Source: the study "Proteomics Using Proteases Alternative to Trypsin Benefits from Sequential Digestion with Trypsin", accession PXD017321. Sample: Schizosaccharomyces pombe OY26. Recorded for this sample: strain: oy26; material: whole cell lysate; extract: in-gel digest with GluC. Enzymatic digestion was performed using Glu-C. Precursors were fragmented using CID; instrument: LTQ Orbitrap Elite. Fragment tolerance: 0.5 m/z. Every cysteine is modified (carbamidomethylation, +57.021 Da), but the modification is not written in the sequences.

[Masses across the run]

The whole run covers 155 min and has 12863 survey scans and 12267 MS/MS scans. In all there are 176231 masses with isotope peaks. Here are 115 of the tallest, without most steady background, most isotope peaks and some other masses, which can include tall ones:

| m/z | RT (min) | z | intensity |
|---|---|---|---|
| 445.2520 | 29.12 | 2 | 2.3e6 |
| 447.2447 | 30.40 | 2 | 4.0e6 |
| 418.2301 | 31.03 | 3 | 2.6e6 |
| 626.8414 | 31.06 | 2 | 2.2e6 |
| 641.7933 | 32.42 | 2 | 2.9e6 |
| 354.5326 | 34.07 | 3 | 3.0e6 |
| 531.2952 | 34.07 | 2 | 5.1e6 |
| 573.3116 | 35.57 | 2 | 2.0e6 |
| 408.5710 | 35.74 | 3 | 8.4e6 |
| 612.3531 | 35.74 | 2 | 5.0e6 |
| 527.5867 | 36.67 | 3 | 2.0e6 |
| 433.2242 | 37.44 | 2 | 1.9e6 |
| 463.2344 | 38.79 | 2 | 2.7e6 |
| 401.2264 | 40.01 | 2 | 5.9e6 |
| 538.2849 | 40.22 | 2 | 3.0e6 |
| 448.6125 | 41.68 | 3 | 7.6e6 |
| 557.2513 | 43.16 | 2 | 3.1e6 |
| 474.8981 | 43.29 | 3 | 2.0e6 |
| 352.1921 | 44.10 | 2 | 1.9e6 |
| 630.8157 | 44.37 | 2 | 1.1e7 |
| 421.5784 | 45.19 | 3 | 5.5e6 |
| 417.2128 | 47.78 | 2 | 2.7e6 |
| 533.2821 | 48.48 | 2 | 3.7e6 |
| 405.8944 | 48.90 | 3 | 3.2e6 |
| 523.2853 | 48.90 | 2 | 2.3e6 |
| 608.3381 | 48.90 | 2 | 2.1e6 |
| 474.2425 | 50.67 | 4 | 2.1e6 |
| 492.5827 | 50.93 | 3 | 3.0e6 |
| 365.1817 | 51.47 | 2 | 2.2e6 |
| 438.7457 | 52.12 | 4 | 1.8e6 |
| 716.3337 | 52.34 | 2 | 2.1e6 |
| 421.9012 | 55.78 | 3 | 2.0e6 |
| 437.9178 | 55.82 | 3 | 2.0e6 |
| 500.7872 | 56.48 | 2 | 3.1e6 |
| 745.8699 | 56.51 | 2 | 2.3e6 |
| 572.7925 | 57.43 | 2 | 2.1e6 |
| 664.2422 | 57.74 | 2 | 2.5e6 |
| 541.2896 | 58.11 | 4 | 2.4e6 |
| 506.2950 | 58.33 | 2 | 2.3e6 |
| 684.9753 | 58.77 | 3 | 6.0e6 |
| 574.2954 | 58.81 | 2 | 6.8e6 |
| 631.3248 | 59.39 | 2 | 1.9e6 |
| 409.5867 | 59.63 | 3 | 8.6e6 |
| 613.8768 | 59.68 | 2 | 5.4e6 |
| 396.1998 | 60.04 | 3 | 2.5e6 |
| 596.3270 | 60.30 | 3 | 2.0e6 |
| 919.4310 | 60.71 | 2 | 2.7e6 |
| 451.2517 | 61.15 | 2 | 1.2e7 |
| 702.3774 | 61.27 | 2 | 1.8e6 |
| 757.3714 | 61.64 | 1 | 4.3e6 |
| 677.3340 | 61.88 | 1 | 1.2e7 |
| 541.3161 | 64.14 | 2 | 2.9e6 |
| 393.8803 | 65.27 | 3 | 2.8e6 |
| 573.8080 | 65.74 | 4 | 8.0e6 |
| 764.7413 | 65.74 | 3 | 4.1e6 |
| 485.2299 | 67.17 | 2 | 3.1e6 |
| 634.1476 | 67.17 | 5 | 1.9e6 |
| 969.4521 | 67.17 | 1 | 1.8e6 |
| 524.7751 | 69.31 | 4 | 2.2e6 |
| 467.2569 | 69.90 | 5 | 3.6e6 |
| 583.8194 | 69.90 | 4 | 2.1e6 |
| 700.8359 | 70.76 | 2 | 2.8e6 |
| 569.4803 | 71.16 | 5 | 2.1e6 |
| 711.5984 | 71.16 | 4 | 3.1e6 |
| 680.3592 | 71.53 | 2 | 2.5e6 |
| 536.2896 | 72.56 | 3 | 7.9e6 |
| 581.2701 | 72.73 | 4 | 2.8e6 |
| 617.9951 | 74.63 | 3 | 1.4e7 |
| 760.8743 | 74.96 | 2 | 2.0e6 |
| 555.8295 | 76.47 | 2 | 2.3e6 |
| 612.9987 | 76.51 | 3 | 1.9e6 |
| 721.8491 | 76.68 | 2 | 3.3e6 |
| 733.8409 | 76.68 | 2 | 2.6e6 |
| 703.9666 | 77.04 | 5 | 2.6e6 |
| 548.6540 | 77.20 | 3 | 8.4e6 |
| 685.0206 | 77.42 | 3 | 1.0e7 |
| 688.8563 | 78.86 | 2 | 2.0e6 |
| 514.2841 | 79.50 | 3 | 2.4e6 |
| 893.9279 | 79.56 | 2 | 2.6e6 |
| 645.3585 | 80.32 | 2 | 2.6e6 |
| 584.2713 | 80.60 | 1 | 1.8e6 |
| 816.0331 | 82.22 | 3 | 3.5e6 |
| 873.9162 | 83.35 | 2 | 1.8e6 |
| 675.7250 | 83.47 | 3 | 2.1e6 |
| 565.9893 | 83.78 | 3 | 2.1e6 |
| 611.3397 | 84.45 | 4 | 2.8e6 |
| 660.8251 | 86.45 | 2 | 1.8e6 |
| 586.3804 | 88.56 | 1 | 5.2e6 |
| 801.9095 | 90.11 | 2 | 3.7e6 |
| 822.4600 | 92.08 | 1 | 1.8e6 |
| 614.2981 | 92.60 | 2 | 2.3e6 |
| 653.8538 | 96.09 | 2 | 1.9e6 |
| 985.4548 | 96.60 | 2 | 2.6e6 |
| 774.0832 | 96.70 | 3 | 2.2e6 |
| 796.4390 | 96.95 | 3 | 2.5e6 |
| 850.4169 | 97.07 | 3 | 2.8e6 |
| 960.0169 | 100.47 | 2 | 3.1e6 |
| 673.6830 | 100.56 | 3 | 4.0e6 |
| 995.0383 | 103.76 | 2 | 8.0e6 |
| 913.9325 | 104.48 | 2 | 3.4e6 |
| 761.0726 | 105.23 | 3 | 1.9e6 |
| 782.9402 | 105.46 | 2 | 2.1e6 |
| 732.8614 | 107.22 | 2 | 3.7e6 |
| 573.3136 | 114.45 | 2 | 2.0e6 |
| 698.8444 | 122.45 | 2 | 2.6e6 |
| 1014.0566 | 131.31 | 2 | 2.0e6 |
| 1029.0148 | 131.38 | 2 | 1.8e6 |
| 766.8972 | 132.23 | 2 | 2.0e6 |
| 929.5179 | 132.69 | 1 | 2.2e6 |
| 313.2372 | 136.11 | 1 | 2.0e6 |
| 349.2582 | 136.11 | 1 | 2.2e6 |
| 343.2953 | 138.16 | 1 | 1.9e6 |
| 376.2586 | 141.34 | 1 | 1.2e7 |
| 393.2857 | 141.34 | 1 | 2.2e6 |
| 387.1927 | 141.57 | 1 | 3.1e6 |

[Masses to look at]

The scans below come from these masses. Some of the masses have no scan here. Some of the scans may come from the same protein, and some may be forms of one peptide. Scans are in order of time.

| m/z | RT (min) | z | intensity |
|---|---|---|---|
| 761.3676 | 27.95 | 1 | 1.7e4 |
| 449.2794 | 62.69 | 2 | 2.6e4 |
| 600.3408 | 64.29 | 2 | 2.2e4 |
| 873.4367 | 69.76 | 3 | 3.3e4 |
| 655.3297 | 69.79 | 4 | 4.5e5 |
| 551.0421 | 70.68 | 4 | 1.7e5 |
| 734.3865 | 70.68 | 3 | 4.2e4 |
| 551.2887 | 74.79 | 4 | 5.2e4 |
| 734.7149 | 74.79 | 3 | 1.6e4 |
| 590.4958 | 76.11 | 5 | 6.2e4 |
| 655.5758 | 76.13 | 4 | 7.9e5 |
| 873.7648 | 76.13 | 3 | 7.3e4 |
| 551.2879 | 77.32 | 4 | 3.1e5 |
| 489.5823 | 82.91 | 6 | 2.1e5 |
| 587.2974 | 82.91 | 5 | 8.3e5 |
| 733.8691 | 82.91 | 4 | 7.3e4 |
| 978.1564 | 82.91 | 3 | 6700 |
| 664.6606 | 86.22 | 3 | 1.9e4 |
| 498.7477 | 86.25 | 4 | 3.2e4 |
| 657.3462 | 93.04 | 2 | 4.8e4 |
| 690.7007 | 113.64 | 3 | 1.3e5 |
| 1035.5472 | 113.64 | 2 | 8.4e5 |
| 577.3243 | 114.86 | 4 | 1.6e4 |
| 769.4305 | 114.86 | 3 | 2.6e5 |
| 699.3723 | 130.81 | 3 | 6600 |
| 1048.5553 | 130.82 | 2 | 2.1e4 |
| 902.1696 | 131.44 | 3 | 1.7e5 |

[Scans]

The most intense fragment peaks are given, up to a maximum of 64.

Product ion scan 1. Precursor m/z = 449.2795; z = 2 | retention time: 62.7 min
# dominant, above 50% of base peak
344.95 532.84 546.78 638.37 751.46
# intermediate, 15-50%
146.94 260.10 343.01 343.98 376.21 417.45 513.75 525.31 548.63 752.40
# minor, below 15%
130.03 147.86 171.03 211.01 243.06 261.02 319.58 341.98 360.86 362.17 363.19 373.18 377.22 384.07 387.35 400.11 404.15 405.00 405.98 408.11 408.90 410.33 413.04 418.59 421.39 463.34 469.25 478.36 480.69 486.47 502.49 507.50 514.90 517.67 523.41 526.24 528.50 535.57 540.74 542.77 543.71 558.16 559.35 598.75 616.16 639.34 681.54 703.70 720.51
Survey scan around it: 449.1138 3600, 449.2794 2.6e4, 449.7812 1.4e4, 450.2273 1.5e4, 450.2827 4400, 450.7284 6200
Peaks accounted for:
751.46  b(7)+
638.37  b(6)+
260.10  y(2)+
146.94  y(1)+
525.31  b(5)+
376.21  b(7)++
752.40  b(7)+ iso1
639.34  b(6)+ iso1
373.18  y(3)+
130.03  y(1)-NH3+
243.06  y(2)-NH3+
469.25  y(4)-NH3+
526.24  b(5)+ iso1
211.01  b(2)-NH3+
Likeliest peptide: ARSPIILQ
Conf.: very high, 99%
Runners-up: none in contention

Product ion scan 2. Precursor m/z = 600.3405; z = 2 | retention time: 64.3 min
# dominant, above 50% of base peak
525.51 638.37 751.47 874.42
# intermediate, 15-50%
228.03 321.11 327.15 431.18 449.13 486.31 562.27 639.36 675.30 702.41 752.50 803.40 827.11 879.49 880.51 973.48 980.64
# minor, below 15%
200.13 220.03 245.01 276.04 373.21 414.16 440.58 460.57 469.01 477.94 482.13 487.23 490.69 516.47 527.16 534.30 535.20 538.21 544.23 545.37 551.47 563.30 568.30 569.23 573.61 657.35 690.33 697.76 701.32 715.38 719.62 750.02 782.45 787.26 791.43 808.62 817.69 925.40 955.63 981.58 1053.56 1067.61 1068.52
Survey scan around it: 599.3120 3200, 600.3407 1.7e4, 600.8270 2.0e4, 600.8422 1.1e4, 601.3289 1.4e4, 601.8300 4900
Against scan 1, this peptide measures about 302.12 Da heavier. Recurring here: that scan's b(6)+ and b(7)+. Shifted by that mass: that scan's y(1)+ to 449.13 (y(4)+ here), y(2)+ to 562.27 (y(5)+ here), y(3)+ to 675.30 (y(6)+ here).
Peaks accounted for:
638.37  b(6)+
751.47  b(7)+
562.27  y(5)+
879.49  b(8)+
639.36  b(6)+ iso1
449.13  y(4)+
752.50  b(7)+ iso1
980.64  b(9)+
675.30  y(6)+
321.11  y(3)+
228.03  b(2)+
880.51  b(8)+ iso1
431.18  y(4)-H2O+
544.23  y(5)-H2O+
200.13  a(2)+
220.03  y(2)+
1067.61  b(10)+
563.30  y(5)+ iso1
955.63  y(9)-NH3+
657.35  y(6)-H2O+
981.58  b(9)+ iso1
534.30  b(10)++
Likeliest peptide: ARSPIILQTSN
Conf.: very high, 99%
Runners-up: none in contention

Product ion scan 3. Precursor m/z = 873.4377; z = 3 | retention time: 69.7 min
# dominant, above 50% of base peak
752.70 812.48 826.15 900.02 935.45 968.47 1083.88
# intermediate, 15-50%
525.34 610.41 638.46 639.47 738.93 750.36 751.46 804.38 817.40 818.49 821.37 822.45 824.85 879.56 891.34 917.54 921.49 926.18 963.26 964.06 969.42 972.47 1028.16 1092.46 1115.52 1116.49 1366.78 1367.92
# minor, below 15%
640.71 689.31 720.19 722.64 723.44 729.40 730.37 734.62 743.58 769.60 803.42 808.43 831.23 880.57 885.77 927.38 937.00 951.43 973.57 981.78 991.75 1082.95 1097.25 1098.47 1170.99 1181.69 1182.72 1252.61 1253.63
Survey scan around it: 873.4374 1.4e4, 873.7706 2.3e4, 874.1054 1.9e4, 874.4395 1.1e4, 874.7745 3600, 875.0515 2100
Against scan 2, the neutral mass is about 1418.62 Da heavier. Recurring here: that scan's b(6)+, b(7)+ and b(8)+.
Peaks accounted for:
752.70  b(15)++
935.45  b(18)++
826.15  b(16)++
968.47  y(9)+
1366.78  b(14)+
638.46  b(6)+
751.46  b(7)+
1115.52  y(10)+
821.37  y(8)+
1367.92  b(14)+ iso1
969.42  y(9)+ iso1
750.36  y(7)+
879.56  b(8)+
525.34  b(5)+
1116.49  y(10)+ iso1
804.38  y(8)-NH3+
639.47  b(6)+ iso1
822.45  y(8)+ iso1
610.41  a(6)+
803.42  y(8)-H2O+
1098.47  y(10)-NH3+
1181.69  b(11)+
880.57  b(8)+ iso1
951.43  y(9)-NH3+
1252.61  y(11)+
1182.72  b(11)+ iso1
1253.63  y(11)+ iso1
743.58  b(15)-H2O++
Likeliest peptide: ARSPIILQTSNGGAHFFAGKESSNE
Conf.: very high, 99%
Runners-up: none in contention

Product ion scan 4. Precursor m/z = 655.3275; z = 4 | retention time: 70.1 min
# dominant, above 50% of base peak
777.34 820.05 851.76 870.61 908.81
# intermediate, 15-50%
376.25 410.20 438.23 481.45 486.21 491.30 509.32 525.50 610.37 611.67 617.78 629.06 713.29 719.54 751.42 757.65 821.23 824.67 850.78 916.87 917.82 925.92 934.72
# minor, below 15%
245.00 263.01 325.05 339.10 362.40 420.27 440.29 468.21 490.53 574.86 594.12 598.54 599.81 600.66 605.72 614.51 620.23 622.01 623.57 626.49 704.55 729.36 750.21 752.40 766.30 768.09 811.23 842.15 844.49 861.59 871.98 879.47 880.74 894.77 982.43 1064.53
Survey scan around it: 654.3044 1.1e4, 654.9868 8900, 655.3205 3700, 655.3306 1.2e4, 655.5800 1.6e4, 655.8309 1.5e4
The same neutral mass as scan 3, in a different charge state and at about the same time. Shared peaks include that scan's b(5)+, b(7)+, b(8)+ and y(7)+.
Peaks accounted for:
870.61  y(17)++
820.05  y(16)++
525.50  b(5)+
719.54  y(14)++
824.67  b(24)+++
757.65  b(22)+++
751.42  b(7)+
620.23  b(12)++ or b(6)-H2O+
245.00  y(2)-NH3+
879.47  b(8)+
861.59  b(8)-H2O+ or y(17)-H2O++
440.29  b(8)++
750.21  y(7)+
Likeliest peptide: ARSPIILQTSNGGAHFFAGKESSNE
Conf.: very high, 99%
Runners-up: none in contention

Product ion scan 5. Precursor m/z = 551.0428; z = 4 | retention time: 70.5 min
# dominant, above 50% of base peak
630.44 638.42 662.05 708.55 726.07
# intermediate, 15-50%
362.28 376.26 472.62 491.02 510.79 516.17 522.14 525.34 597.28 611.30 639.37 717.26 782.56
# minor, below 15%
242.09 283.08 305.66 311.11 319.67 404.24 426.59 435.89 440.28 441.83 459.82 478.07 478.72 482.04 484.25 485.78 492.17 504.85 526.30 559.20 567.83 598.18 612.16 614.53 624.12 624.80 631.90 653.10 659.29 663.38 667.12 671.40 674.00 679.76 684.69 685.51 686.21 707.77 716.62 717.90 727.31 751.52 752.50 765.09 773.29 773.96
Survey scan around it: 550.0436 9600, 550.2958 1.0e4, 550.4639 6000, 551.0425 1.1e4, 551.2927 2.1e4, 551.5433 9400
Against scan 4, this peptide measures about 417.14 Da lighter. Recurring here: that scan's b(5)+, b(7)+ and b(8)++. Shifted by that mass, divided by the ion's charge: that scan's y(14)++ to 510.79 (y(10)++ here), y(16)++ to 611.30 (y(12)++ here), y(17)++ to 662.05 (y(13)++ here).
Peaks accounted for:
662.05  y(13)++
638.42  b(6)+
726.07  y(14)++
611.30  y(12)++
639.37  b(6)+ iso1
525.34  b(5)+
376.26  b(7)++
491.02  b(9)++
510.79  y(10)++
522.14  y(15)+++
782.56  y(15)++
751.52  b(7)+
567.83  y(11)++
440.28  b(8)++
319.67  b(6)++
526.30  b(5)+ iso1
404.24  y(4)+
Likeliest peptide: ARSPIILQTSNGGAHFFAGKE
Conf.: very high, 99%
Runners-up: none in contention

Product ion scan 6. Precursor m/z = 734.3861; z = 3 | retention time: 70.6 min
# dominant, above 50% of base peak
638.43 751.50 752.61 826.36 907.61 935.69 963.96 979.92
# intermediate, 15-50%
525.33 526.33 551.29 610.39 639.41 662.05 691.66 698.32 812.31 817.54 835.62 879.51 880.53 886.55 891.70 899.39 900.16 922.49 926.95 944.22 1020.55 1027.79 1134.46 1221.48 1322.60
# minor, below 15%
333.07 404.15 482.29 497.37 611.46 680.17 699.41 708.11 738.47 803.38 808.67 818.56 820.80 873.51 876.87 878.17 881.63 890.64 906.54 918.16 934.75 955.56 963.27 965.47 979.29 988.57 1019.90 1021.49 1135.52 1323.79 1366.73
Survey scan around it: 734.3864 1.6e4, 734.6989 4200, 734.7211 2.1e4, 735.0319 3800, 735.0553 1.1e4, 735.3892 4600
The same neutral mass as scan 5, in a different charge state and at about the same time. The peaks in common include scan 5's b(5)+, b(6)+, b(7)+, y(4)+ and y(13)++.
Peaks accounted for:
638.43  b(6)+
826.36  b(16)++
752.61  b(15)++
963.96  b(19)++
751.50  b(7)+
899.39  b(17)++
879.51  b(8)+
551.29  y(5)+
525.33  b(5)+
639.41  b(6)+ iso1
698.32  y(6)+
610.39  a(6)+
944.22  y(18)++
1027.79  b(20)++
1322.60  y(13)+
880.53  b(8)+ iso1
1020.55  y(10)+
1221.48  y(12)+
1134.46  y(11)+
662.05  y(13)++
699.41  y(6)+ iso1
333.07  y(3)+
404.15  y(4)+
890.64  b(17)-H2O++
1323.79  y(13)+ iso1
1021.49  y(10)+ iso1
497.37  a(5)+
1366.73  b(14)+
906.54  y(8)+
1135.52  y(11)+ iso1
Likeliest peptide: ARSPIILQTSNGGAHFFAGKE
Conf.: very high, 99%
Runners-up: none in contention

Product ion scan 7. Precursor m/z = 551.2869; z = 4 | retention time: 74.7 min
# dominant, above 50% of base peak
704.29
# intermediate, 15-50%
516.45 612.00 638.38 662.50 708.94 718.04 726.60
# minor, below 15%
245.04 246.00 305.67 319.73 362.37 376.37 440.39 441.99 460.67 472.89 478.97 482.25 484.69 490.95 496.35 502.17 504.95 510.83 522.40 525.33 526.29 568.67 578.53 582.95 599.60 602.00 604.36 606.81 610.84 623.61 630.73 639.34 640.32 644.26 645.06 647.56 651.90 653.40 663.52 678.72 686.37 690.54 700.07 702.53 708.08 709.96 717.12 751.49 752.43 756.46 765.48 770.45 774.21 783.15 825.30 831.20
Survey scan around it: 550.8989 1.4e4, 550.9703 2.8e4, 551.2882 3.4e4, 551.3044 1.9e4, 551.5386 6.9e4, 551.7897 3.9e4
Relative to scan 5, the neutral mass is about 0.98 Da heavier. Recurring here: that scan's b(5)+, b(6)+, b(7)+, b(7)++, b(9)++, y(10)++, y(13)++ and y(15)+++.
Peaks accounted for:
662.50  y(13)++
638.38  b(6)+
726.60  y(14)++
510.83  y(10)++
525.33  b(5)+
522.40  y(15)+++
639.34  b(6)+ iso1
376.37  b(7)++
490.95  b(9)++
751.49  b(7)+
526.29  b(5)+ iso1
752.43  b(7)+ iso1
Likeliest peptide: ARSPIILQTSN[Deamidated]GGAHFFAGKE
Conf.: high, 95%
Runners-up: none in contention

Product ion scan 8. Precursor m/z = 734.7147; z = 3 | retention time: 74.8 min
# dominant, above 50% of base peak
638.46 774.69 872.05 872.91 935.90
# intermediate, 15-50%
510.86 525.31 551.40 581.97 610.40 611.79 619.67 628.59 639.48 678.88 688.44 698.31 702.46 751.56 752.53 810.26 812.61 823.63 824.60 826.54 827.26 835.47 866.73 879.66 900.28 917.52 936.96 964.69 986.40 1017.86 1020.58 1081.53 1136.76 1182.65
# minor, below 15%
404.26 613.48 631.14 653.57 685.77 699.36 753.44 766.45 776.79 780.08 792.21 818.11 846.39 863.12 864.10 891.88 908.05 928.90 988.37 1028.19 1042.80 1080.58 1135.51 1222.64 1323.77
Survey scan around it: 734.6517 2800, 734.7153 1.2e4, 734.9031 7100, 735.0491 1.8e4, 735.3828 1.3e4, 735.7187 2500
The same neutral mass as scan 7, in a different charge state and at about the same time. Recurring here: scan 7's b(5)+, b(6)+, b(7)+ and y(10)++.
Peaks accounted for:
638.46  b(6)+
935.90  b(18)++
751.56  b(7)+
900.28  b(17)++
879.66  b(8)+
525.31  b(5)+
826.54  b(16)++
639.48  b(6)+ iso1
752.53  b(7)+ iso1
1020.58  y(10)+
551.40  y(5)+
510.86  y(10)++
698.31  y(6)+
1182.65  b(11)+
835.47  y(7)+
1323.77  y(13)+
1135.51  y(11)+
1222.64  y(12)+
404.26  y(4)+
988.37  y(19)++
1028.19  b(20)++
Likeliest peptide: ARSPIILQTSN[Deamidated]GGAHFFAGKE
Conf.: very high, 98%
Runners-up: none in contention

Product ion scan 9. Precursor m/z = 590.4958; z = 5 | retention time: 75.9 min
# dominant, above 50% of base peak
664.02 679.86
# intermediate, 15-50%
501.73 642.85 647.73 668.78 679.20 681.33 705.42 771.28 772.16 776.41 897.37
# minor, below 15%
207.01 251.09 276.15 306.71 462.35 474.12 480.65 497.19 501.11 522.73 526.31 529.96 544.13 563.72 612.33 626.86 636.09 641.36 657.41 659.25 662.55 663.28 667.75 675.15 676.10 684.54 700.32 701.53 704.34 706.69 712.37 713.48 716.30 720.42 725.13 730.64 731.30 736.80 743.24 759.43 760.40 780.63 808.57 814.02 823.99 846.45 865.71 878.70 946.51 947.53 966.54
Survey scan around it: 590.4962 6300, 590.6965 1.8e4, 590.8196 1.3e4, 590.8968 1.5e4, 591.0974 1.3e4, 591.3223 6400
Peaks accounted for:
664.02  b(17)+++
668.78  y(17)+++
897.37  y(15)++
776.41  y(20)+++
207.01  a(2)+
736.80  y(12)++
501.11  y(4)+
636.09  y(16)+++
846.45  y(7)+
946.51  b(8)+
276.15  y(2)+
759.43  y(6)+
612.33  y(5)-H2O+
Likeliest peptide: AYFKIHGEPLFSSHM[Oxidation]LDLSEEPKKE
Conf.: very high, 98%
Runners-up: none in contention

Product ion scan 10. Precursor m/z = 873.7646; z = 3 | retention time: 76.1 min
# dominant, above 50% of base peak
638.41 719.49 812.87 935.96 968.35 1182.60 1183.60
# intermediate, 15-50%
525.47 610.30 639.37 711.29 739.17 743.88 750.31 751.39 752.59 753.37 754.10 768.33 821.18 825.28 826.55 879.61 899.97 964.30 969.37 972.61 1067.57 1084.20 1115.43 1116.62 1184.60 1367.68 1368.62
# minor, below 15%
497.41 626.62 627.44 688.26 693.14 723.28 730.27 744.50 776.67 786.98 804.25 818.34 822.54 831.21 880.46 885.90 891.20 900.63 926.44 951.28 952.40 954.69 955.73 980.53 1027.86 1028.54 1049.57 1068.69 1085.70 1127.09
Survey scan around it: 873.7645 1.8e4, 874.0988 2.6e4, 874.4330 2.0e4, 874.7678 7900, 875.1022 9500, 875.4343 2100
Against scan 3, the neutral mass is about 0.98 Da heavier. The peaks in common include scan 3's b(6)+, b(7)+, b(8)+, b(16)++, y(7)+, y(8)+, y(9)+ and y(10)+.
Peaks accounted for:
1182.60  b(11)+
719.49  y(14)++
1183.60  b(11)+ iso1
935.96  b(18)++
968.35  y(9)+
638.41  b(6)+
751.39  b(7)+
826.55  b(16)++
821.18  y(8)+
1115.43  y(10)+
750.31  y(7)+
1367.68  b(14)+
899.97  b(17)++
879.61  b(8)+
969.37  y(9)+ iso1
1067.57  b(10)+
639.37  b(6)+ iso1
1116.62  y(10)+ iso1
743.88  b(15)-H2O++
1368.62  b(14)+ iso1
880.46  b(8)+ iso1
1068.69  b(10)+ iso1
1127.09  b(22)-H2O++
804.25  y(8)-NH3+
693.14  y(6)+ or y(20)-H2O+++
1049.57  b(10)-H2O+
980.53  b(9)+
Likeliest peptide: ARSPIILQTSN[Deamidated]GGAHFFAGKESSNE
Conf.: very high, 98%
Runners-up: none in contention

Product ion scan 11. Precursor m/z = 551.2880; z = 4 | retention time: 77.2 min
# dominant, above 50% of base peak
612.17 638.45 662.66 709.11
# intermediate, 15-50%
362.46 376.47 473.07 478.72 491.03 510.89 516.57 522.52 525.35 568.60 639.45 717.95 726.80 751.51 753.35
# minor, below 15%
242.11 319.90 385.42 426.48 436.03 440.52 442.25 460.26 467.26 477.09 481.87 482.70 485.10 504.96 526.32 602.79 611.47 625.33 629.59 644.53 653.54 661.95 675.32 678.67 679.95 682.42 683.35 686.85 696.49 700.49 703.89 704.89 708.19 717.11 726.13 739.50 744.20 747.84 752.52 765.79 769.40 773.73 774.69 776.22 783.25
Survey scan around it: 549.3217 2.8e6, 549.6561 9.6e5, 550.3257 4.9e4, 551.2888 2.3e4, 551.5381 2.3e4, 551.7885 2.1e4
Same neutral mass as scan 8, in a different charge state, but 2 min later. Shared peaks include that scan's b(5)+, b(6)+, b(7)+ and y(10)++.
Peaks accounted for:
662.66  y(13)++
612.17  y(12)++
638.45  b(6)+
753.35  b(15)++
726.80  y(14)++
510.89  y(10)++
568.60  y(11)++
525.35  b(5)+
376.47  b(7)++
639.45  b(6)+ iso1
491.03  b(9)++
522.52  y(15)+++
751.51  b(7)+
440.52  b(8)++
442.25  y(13)+++
526.32  b(5)+ iso1
Likeliest peptide: ARSPIILQTSN[Deamidated]GGAHFFAGKE
Conf.: moderate, 70%
Runners-up: none of these - very low, 30%

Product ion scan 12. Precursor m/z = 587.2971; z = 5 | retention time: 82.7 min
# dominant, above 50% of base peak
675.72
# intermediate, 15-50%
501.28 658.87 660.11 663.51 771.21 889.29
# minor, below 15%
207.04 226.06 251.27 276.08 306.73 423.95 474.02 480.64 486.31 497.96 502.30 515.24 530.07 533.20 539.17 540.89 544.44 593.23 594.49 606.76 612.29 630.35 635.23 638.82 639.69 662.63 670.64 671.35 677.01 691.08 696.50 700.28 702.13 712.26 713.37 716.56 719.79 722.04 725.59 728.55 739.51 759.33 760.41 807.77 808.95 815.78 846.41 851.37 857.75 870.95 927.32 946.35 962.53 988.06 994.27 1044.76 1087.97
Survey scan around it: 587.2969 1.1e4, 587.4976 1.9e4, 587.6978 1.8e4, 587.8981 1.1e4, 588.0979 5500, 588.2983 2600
Relative to scan 9, the neutral mass is about 15.99 Da lighter. Shared peaks include that scan's b(8)+, y(2)+, y(4)+, y(6)+ and y(7)+. Moved by the same mass, divided by the ion's charge: scan 9's b(17)+++ to 658.87, y(12)++ to 728.55, y(15)++ to 889.29.
Peaks accounted for:
660.11  y(11)++
889.29  y(15)++
658.87  b(17)+++
501.28  y(4)+
815.78  y(14)++
207.04  a(2)+
276.08  y(2)+
946.35  b(8)+
612.29  y(5)-H2O+
759.33  y(6)+
728.55  y(12)++
630.35  y(5)+
846.41  y(7)+
502.30  y(4)+ iso1
739.51  b(13)++
Likeliest peptide: AYFKIHGEPLFSSHMLDLSEEPKKE
Conf.: very high, 99%
Runners-up: none in contention

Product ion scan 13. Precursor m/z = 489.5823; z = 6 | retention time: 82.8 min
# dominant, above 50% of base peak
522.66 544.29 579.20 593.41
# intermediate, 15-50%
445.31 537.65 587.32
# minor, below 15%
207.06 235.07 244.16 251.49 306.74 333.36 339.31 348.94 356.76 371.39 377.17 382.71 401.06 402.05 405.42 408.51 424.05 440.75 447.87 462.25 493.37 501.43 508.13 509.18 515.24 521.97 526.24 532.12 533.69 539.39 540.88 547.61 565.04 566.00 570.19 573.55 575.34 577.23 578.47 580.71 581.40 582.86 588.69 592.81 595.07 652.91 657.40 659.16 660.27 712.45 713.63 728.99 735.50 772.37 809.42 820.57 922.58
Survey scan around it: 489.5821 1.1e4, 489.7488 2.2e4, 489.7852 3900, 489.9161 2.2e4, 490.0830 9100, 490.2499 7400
Peaks accounted for:
593.41  y(15)+++
544.29  y(14)+++
522.66  b(9)++
579.20  b(10)++
537.65  y(9)++
515.24  y(13)+++
207.06  a(2)+
235.07  b(2)+
Likeliest peptide: AYFKIHGEPLFSSHMLDLSEEPKKE
Conf.: high, 90%
Runners-up: none in contention

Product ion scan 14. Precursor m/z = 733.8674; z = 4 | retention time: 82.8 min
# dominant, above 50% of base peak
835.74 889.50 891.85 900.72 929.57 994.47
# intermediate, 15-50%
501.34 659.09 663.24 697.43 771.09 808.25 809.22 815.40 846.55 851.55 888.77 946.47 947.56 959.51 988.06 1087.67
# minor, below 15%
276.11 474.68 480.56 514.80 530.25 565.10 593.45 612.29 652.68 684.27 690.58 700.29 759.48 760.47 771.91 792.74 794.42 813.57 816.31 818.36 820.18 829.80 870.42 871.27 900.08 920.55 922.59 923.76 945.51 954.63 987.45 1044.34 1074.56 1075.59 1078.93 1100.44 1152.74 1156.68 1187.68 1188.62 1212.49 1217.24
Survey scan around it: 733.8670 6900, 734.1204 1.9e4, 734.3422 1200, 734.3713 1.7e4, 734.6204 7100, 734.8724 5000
Same neutral mass as scan 12, in a different charge state and at about the same time. Shared peaks include that scan's b(8)+, y(2)+, y(4)+, y(6)+, y(7)+ and y(14)++.
Peaks accounted for:
994.47  y(17)++
663.24  y(17)+++
946.47  b(8)+
501.34  y(4)+
1087.67  b(19)++
947.56  b(8)+ iso1
846.55  y(7)+
815.40  y(14)++
959.51  y(8)+
1074.56  y(9)+
1187.68  y(10)+
759.48  y(6)+
945.51  y(16)++
1044.34  b(18)++
276.11  y(2)+
1188.62  y(10)+ iso1
1156.68  b(10)+
987.45  b(17)++
1075.59  y(9)+ iso1
Likeliest peptide: AYFKIHGEPLFSSHMLDLSEEPKKE
Conf.: very high, 99%
Runners-up: none in contention

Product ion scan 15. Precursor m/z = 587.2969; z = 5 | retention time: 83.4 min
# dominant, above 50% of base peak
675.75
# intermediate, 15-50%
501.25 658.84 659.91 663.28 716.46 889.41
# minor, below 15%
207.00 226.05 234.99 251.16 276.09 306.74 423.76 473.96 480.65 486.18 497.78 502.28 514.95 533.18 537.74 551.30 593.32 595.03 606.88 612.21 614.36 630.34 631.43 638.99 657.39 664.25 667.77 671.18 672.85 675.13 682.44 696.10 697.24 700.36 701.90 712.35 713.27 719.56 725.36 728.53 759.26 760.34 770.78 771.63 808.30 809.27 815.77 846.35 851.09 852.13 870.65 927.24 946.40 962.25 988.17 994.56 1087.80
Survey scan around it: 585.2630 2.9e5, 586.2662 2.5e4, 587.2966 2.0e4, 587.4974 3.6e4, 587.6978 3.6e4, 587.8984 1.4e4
Same precursor as scan 12. Shared peaks include scan 12's y(2)+, y(4)+, y(5)+, y(6)+, y(7)+, y(12)++, y(14)++ and y(15)++.
Peaks accounted for:
663.28  y(17)+++
889.41  y(15)++
658.84  b(17)+++
501.25  y(4)+
808.30  b(14)++
815.77  y(14)++
770.78  y(20)+++
473.96  b(8)++
207.00  a(2)+
725.36  y(19)+++ or b(19)+++
514.95  y(13)+++
728.53  y(12)++
946.40  b(8)+
276.09  y(2)+
759.26  y(6)+
234.99  b(2)+
846.35  y(7)+
696.10  b(12)++
502.28  y(4)+ iso1
630.34  y(5)+
Likeliest peptide: AYFKIHGEPLFSSHMLDLSEEPKKE
Conf.: very high, 99%
Runners-up: none in contention

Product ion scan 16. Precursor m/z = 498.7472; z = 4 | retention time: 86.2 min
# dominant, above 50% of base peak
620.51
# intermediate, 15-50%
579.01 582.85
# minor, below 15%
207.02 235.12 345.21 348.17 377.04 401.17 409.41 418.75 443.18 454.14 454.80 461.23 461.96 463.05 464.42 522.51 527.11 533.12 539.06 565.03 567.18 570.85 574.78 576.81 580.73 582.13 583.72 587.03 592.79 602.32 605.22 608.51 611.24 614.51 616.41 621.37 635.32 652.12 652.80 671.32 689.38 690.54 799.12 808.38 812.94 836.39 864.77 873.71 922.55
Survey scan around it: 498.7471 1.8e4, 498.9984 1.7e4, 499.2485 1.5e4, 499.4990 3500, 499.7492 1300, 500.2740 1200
Peaks accounted for:
620.51  b(16)+++
579.01  b(10)++
582.85  b(15)+++
614.51  b(16)-H2O+++
652.80  b(11)++
576.81  b(15)-H2O+++
522.51  b(9)++
689.38  y(6)+
418.75  y(7)++
602.32  y(5)+
690.54  y(6)+ iso1
345.21  y(6)++
873.71  b(15)++
Likeliest peptide: AYFKIHGEPLFSSHMLD
Conf.: very high, 99%
Runners-up: none in contention

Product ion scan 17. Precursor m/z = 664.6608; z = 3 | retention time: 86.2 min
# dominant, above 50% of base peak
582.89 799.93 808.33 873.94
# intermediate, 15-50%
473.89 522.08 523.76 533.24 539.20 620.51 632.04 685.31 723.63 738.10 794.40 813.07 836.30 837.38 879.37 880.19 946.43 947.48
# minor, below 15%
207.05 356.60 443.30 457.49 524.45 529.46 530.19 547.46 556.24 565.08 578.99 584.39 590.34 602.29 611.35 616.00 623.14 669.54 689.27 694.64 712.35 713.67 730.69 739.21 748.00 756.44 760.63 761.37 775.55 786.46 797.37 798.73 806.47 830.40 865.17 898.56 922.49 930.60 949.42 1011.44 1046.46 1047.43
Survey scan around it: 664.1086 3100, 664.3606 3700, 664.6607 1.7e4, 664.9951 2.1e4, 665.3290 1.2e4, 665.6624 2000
The same neutral mass as scan 16, at another charge and at about the same time. Shared peaks include scan 16's b(9)++, b(10)++, b(15)+++, b(16)+++, y(5)+ and y(6)+.
Peaks accounted for:
582.89  b(15)+++
808.33  b(14)++
539.20  b(14)+++
522.08  b(9)++
946.43  b(8)+
620.51  b(16)+++
836.30  y(7)+
879.37  y(15)++
523.76  y(9)++
947.48  b(8)+ iso1
473.89  b(8)++
685.31  y(12)++
837.38  y(7)+ iso1
1046.46  y(9)+
578.99  b(10)++
689.27  y(6)+
457.49  y(12)+++
1047.43  y(9)+ iso1
623.14  b(5)+
949.42  y(8)+
207.05  a(2)+
602.29  y(5)+
Likeliest peptide: AYFKIHGEPLFSSHMLD
Conf.: very high, 99%
Runners-up: none in contention

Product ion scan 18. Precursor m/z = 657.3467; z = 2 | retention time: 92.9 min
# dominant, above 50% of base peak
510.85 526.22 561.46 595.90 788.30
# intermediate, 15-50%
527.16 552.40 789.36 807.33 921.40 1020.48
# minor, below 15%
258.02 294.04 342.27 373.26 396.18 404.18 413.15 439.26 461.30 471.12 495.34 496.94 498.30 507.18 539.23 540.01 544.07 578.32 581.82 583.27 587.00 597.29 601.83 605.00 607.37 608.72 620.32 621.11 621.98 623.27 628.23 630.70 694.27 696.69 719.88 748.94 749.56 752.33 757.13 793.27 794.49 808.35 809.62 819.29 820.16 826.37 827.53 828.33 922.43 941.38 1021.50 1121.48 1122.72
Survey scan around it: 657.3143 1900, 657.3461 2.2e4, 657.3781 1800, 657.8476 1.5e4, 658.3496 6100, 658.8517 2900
Peaks accounted for:
526.22  b(5)+
595.90  b(12)-H2O++
788.30  y(8)+
510.85  b(10)++
561.46  b(11)++
807.33  b(8)+
552.40  b(11)-H2O++
1020.48  b(10)+
527.16  b(5)+ iso1
921.40  b(9)+
808.35  b(8)+ iso1
1121.48  b(11)+
1021.50  b(10)+ iso1
507.18  y(5)+
461.30  b(9)++
694.27  b(7)+
922.43  b(9)+ iso1
294.04  y(3)+
413.15  b(4)+
620.32  y(6)+
623.27  b(6)+
Likeliest peptide: HGFAIPAINVTSS
Conf.: very high, 99%
Runners-up: none in contention

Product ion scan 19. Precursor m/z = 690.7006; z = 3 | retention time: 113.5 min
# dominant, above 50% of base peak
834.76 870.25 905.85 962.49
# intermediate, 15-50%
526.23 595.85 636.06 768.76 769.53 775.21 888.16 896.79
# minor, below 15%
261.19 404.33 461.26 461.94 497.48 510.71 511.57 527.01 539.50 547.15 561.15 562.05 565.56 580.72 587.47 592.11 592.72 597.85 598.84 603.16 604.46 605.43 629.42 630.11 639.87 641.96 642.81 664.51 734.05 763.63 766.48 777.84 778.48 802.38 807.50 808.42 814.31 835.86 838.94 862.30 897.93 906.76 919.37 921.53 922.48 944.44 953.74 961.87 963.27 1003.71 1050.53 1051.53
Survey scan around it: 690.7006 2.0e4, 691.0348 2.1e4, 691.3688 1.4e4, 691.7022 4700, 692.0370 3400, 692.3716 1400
Compared with scan 18, the neutral mass is about 756.40 Da heavier. Recurring here: scan 18's b(5)+, b(8)+, b(9)+, b(9)++, b(10)++ and b(11)++. Shifted by that mass: scan 18's y(3)+ to 1050.53 (y(11)+ here).
Peaks accounted for:
905.85  b(19)++
962.49  b(20)++
870.25  b(18)++
834.76  b(17)++
526.23  b(5)+
775.21  y(8)+
595.85  b(12)-H2O++
587.47  y(6)+
510.71  b(10)++
807.50  b(8)+
461.26  b(9)++
404.33  b(8)++
1050.53  y(11)+
561.15  b(11)++
1051.53  y(11)+ iso1
261.19  y(2)+
777.84  b(16)++
921.53  b(9)+
808.42  b(8)+ iso1
862.30  y(9)+
Likeliest peptide: HGFAIPAINVTSSSTAIAALE
Conf.: very high, 99%
Runners-up: none in contention

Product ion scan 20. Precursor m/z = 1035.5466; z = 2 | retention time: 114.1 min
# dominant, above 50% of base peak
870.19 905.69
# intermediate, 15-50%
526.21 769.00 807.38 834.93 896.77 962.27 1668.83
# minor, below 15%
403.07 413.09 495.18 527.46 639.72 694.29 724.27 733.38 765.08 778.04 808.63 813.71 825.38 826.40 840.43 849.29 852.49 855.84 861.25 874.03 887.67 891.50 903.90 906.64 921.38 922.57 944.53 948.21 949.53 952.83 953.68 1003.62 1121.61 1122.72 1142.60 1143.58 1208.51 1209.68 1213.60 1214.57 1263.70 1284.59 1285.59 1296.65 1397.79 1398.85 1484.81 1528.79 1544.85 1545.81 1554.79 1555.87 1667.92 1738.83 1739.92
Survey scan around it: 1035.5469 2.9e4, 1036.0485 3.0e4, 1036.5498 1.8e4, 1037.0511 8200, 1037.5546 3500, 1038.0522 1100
The same neutral mass as scan 19, at another charge. Shared peaks include scan 19's b(5)+, b(8)+, b(9)+, b(16)++, b(17)++, b(18)++, b(19)++ and b(20)++.
Peaks accounted for:
905.69  b(19)++
870.19  b(18)++
962.27  b(20)++
526.21  b(5)+
769.00  b(16)-H2O++
834.93  b(17)++
807.38  b(8)+
1544.85  y(16)+
1545.81  y(16)+ iso1
778.04  b(16)++
1667.92  b(17)+
1121.61  b(11)+
1555.87  b(16)+ iso1
1554.79  b(16)+
413.09  b(4)+
921.38  b(9)+
1263.70  y(13)+
1208.51  b(12)+
694.29  b(7)+
1122.72  b(11)+ iso1
403.07  y(4)+
1003.62  b(10)-NH3+
1738.83  b(18)+
949.53  y(10)+
922.57  b(9)+ iso1
1209.68  b(12)+ iso1
Likeliest peptide: HGFAIPAINVTSSSTAIAALE
Conf.: very high, 99%
Runners-up: none in contention

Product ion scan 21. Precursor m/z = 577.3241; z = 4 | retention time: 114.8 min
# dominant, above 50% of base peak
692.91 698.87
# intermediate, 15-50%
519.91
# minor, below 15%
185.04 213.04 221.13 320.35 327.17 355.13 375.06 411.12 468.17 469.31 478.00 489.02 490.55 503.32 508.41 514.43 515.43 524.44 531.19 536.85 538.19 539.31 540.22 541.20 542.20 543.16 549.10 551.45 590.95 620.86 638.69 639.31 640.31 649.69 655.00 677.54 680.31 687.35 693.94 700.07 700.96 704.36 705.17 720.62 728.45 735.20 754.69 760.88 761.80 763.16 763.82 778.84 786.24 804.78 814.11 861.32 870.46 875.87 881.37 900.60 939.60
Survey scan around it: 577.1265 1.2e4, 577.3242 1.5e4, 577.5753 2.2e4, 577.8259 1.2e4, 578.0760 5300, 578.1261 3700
Peaks accounted for:
698.87  y(19)+++
639.31  y(5)+
763.82  y(13)++
814.11  y(14)++
538.19  y(4)+
720.62  b(20)+++
468.17  b(5)+
760.88  b(15)++
213.04  b(2)+
375.06  y(3)+
680.31  b(7)+
539.31  y(4)+ iso1
870.46  y(15)++
185.04  a(2)+
786.24  y(6)+
704.36  b(14)++
469.31  b(5)+ iso1
Likeliest peptide: IVPTGVITGDNVLKLFTYARE
Conf.: very high, 99%
Runners-up: none in contention

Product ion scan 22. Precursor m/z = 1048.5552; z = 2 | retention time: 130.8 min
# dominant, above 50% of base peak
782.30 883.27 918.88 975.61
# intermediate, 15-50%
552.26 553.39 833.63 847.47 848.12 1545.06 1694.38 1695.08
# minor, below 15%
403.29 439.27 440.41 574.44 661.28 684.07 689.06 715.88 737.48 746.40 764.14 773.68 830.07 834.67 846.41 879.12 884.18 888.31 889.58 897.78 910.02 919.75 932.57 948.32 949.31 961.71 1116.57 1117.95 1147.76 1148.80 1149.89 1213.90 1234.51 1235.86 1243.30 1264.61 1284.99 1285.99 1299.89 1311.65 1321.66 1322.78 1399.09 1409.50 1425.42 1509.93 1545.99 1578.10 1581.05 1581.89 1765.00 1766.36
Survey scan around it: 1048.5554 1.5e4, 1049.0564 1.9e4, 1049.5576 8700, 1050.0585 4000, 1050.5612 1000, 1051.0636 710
Against scan 19, this peptide measures about 26.02 Da heavier. Shifted by that mass, divided by the ion's charge: scan 19's b(5)+ to 552.26, b(8)+ to 833.63, b(17)++ to 847.47, b(18)++ to 883.27, b(19)++ to 918.88.
Peaks accounted for:
883.27  b(18)++
918.88  b(19)++
552.26  b(5)+
847.47  b(17)++
833.63  b(8)+
1545.06  y(16)+
1545.99  y(16)+ iso1
834.67  b(8)+ iso1
1147.76  b(11)+
439.27  b(4)+
1581.05  b(16)+
1509.93  b(15)+
403.29  y(4)+
1765.00  b(18)+
1321.66  b(13)+
Likeliest peptide: [Delta:H(2)C(2)]-HGFAIPAINVTSSSTAIAALE
Conf.: high, 85%
Runners-up: none of these - very low, 15%

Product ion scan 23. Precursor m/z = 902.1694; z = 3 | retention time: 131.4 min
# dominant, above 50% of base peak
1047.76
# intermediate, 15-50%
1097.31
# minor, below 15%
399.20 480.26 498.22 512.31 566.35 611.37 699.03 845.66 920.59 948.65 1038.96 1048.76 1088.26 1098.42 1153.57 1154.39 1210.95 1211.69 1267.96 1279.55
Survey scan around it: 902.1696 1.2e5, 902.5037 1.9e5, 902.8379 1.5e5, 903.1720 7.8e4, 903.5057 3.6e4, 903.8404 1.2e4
Peaks accounted for:
1047.76  y(19)++
1097.31  y(20)++
1279.55  b(24)++
1267.96  y(23)++
611.37  b(6)+
1153.57  y(21)++
1210.95  y(22)++
845.66  y(23)+++
512.31  b(5)+
399.20  b(4)+
Likeliest peptide: GILDIVPTGVITGDNVLKLFTYARE
Conf.: high, 90%
Runners-up: none in contention

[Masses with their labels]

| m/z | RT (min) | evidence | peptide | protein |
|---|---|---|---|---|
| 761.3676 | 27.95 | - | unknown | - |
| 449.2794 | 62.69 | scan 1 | ARSPIILQ | fba1 |
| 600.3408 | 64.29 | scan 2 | ARSPIILQTSN | fba1 |
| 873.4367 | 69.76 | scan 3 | ARSPIILQTSNGGAHFFAGKESSNE | fba1 |
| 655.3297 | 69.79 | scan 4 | ARSPIILQTSNGGAHFFAGKESSNE | fba1 |
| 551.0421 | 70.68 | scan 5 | ARSPIILQTSNGGAHFFAGKE | fba1 |
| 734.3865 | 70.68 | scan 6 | ARSPIILQTSNGGAHFFAGKE | fba1 |
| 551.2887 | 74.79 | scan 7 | ARSPIILQTSN[Deamidated]GGAHFFAGKE | fba1 |
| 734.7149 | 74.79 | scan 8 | ARSPIILQTSN[Deamidated]GGAHFFAGKE | fba1 |
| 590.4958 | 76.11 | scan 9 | AYFKIHGEPLFSSHM[Oxidation]LDLSEEPKKE | fba1 |
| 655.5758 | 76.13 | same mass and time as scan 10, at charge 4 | ARSPIILQTSN[Deamidated]GGAHFFAGKESSNE | fba1 |
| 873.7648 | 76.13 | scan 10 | ARSPIILQTSN[Deamidated]GGAHFFAGKESSNE | fba1 |
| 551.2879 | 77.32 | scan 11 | ARSPIILQTSN[Deamidated]GGAHFFAGKE (uncertain) | fba1, if the peptide is right |
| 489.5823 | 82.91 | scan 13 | AYFKIHGEPLFSSHMLDLSEEPKKE | fba1 |
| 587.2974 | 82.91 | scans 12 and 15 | AYFKIHGEPLFSSHMLDLSEEPKKE | fba1 |
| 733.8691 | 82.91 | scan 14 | AYFKIHGEPLFSSHMLDLSEEPKKE | fba1 |
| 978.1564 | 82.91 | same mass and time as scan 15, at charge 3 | AYFKIHGEPLFSSHMLDLSEEPKKE | fba1 |
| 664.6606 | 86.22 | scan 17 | AYFKIHGEPLFSSHMLD | fba1 |
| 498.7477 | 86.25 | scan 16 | AYFKIHGEPLFSSHMLD | fba1 |
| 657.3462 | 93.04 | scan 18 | HGFAIPAINVTSS | fba1 |
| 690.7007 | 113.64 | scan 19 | HGFAIPAINVTSSSTAIAALE | fba1 |
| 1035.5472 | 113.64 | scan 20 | HGFAIPAINVTSSSTAIAALE | fba1 |
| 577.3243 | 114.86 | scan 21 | IVPTGVITGDNVLKLFTYARE | fba1 |
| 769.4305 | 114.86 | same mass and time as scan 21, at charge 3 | IVPTGVITGDNVLKLFTYARE | fba1 |
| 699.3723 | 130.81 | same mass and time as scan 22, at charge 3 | [Delta:H(2)C(2)]-HGFAIPAINVTSSSTAIAALE | fba1 |
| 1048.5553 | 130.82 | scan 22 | [Delta:H(2)C(2)]-HGFAIPAINVTSSSTAIAALE | fba1 |
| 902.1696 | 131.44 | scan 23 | GILDIVPTGVITGDNVLKLFTYARE | fba1 |

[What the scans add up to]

- Scans 1, 2, 3, 4, 5, 6, 7, 8, 9, 10, 12, 13, 14, 15, 16, 17, 18, 19, 20, 21, 22 and 23: 10 peptides of Fructose-bisphosphate aldolase (fba1, P36580). These scans cover residues 2-47, 52-76 and 127-151 of its 358 residues. Scan 11 may belong here too.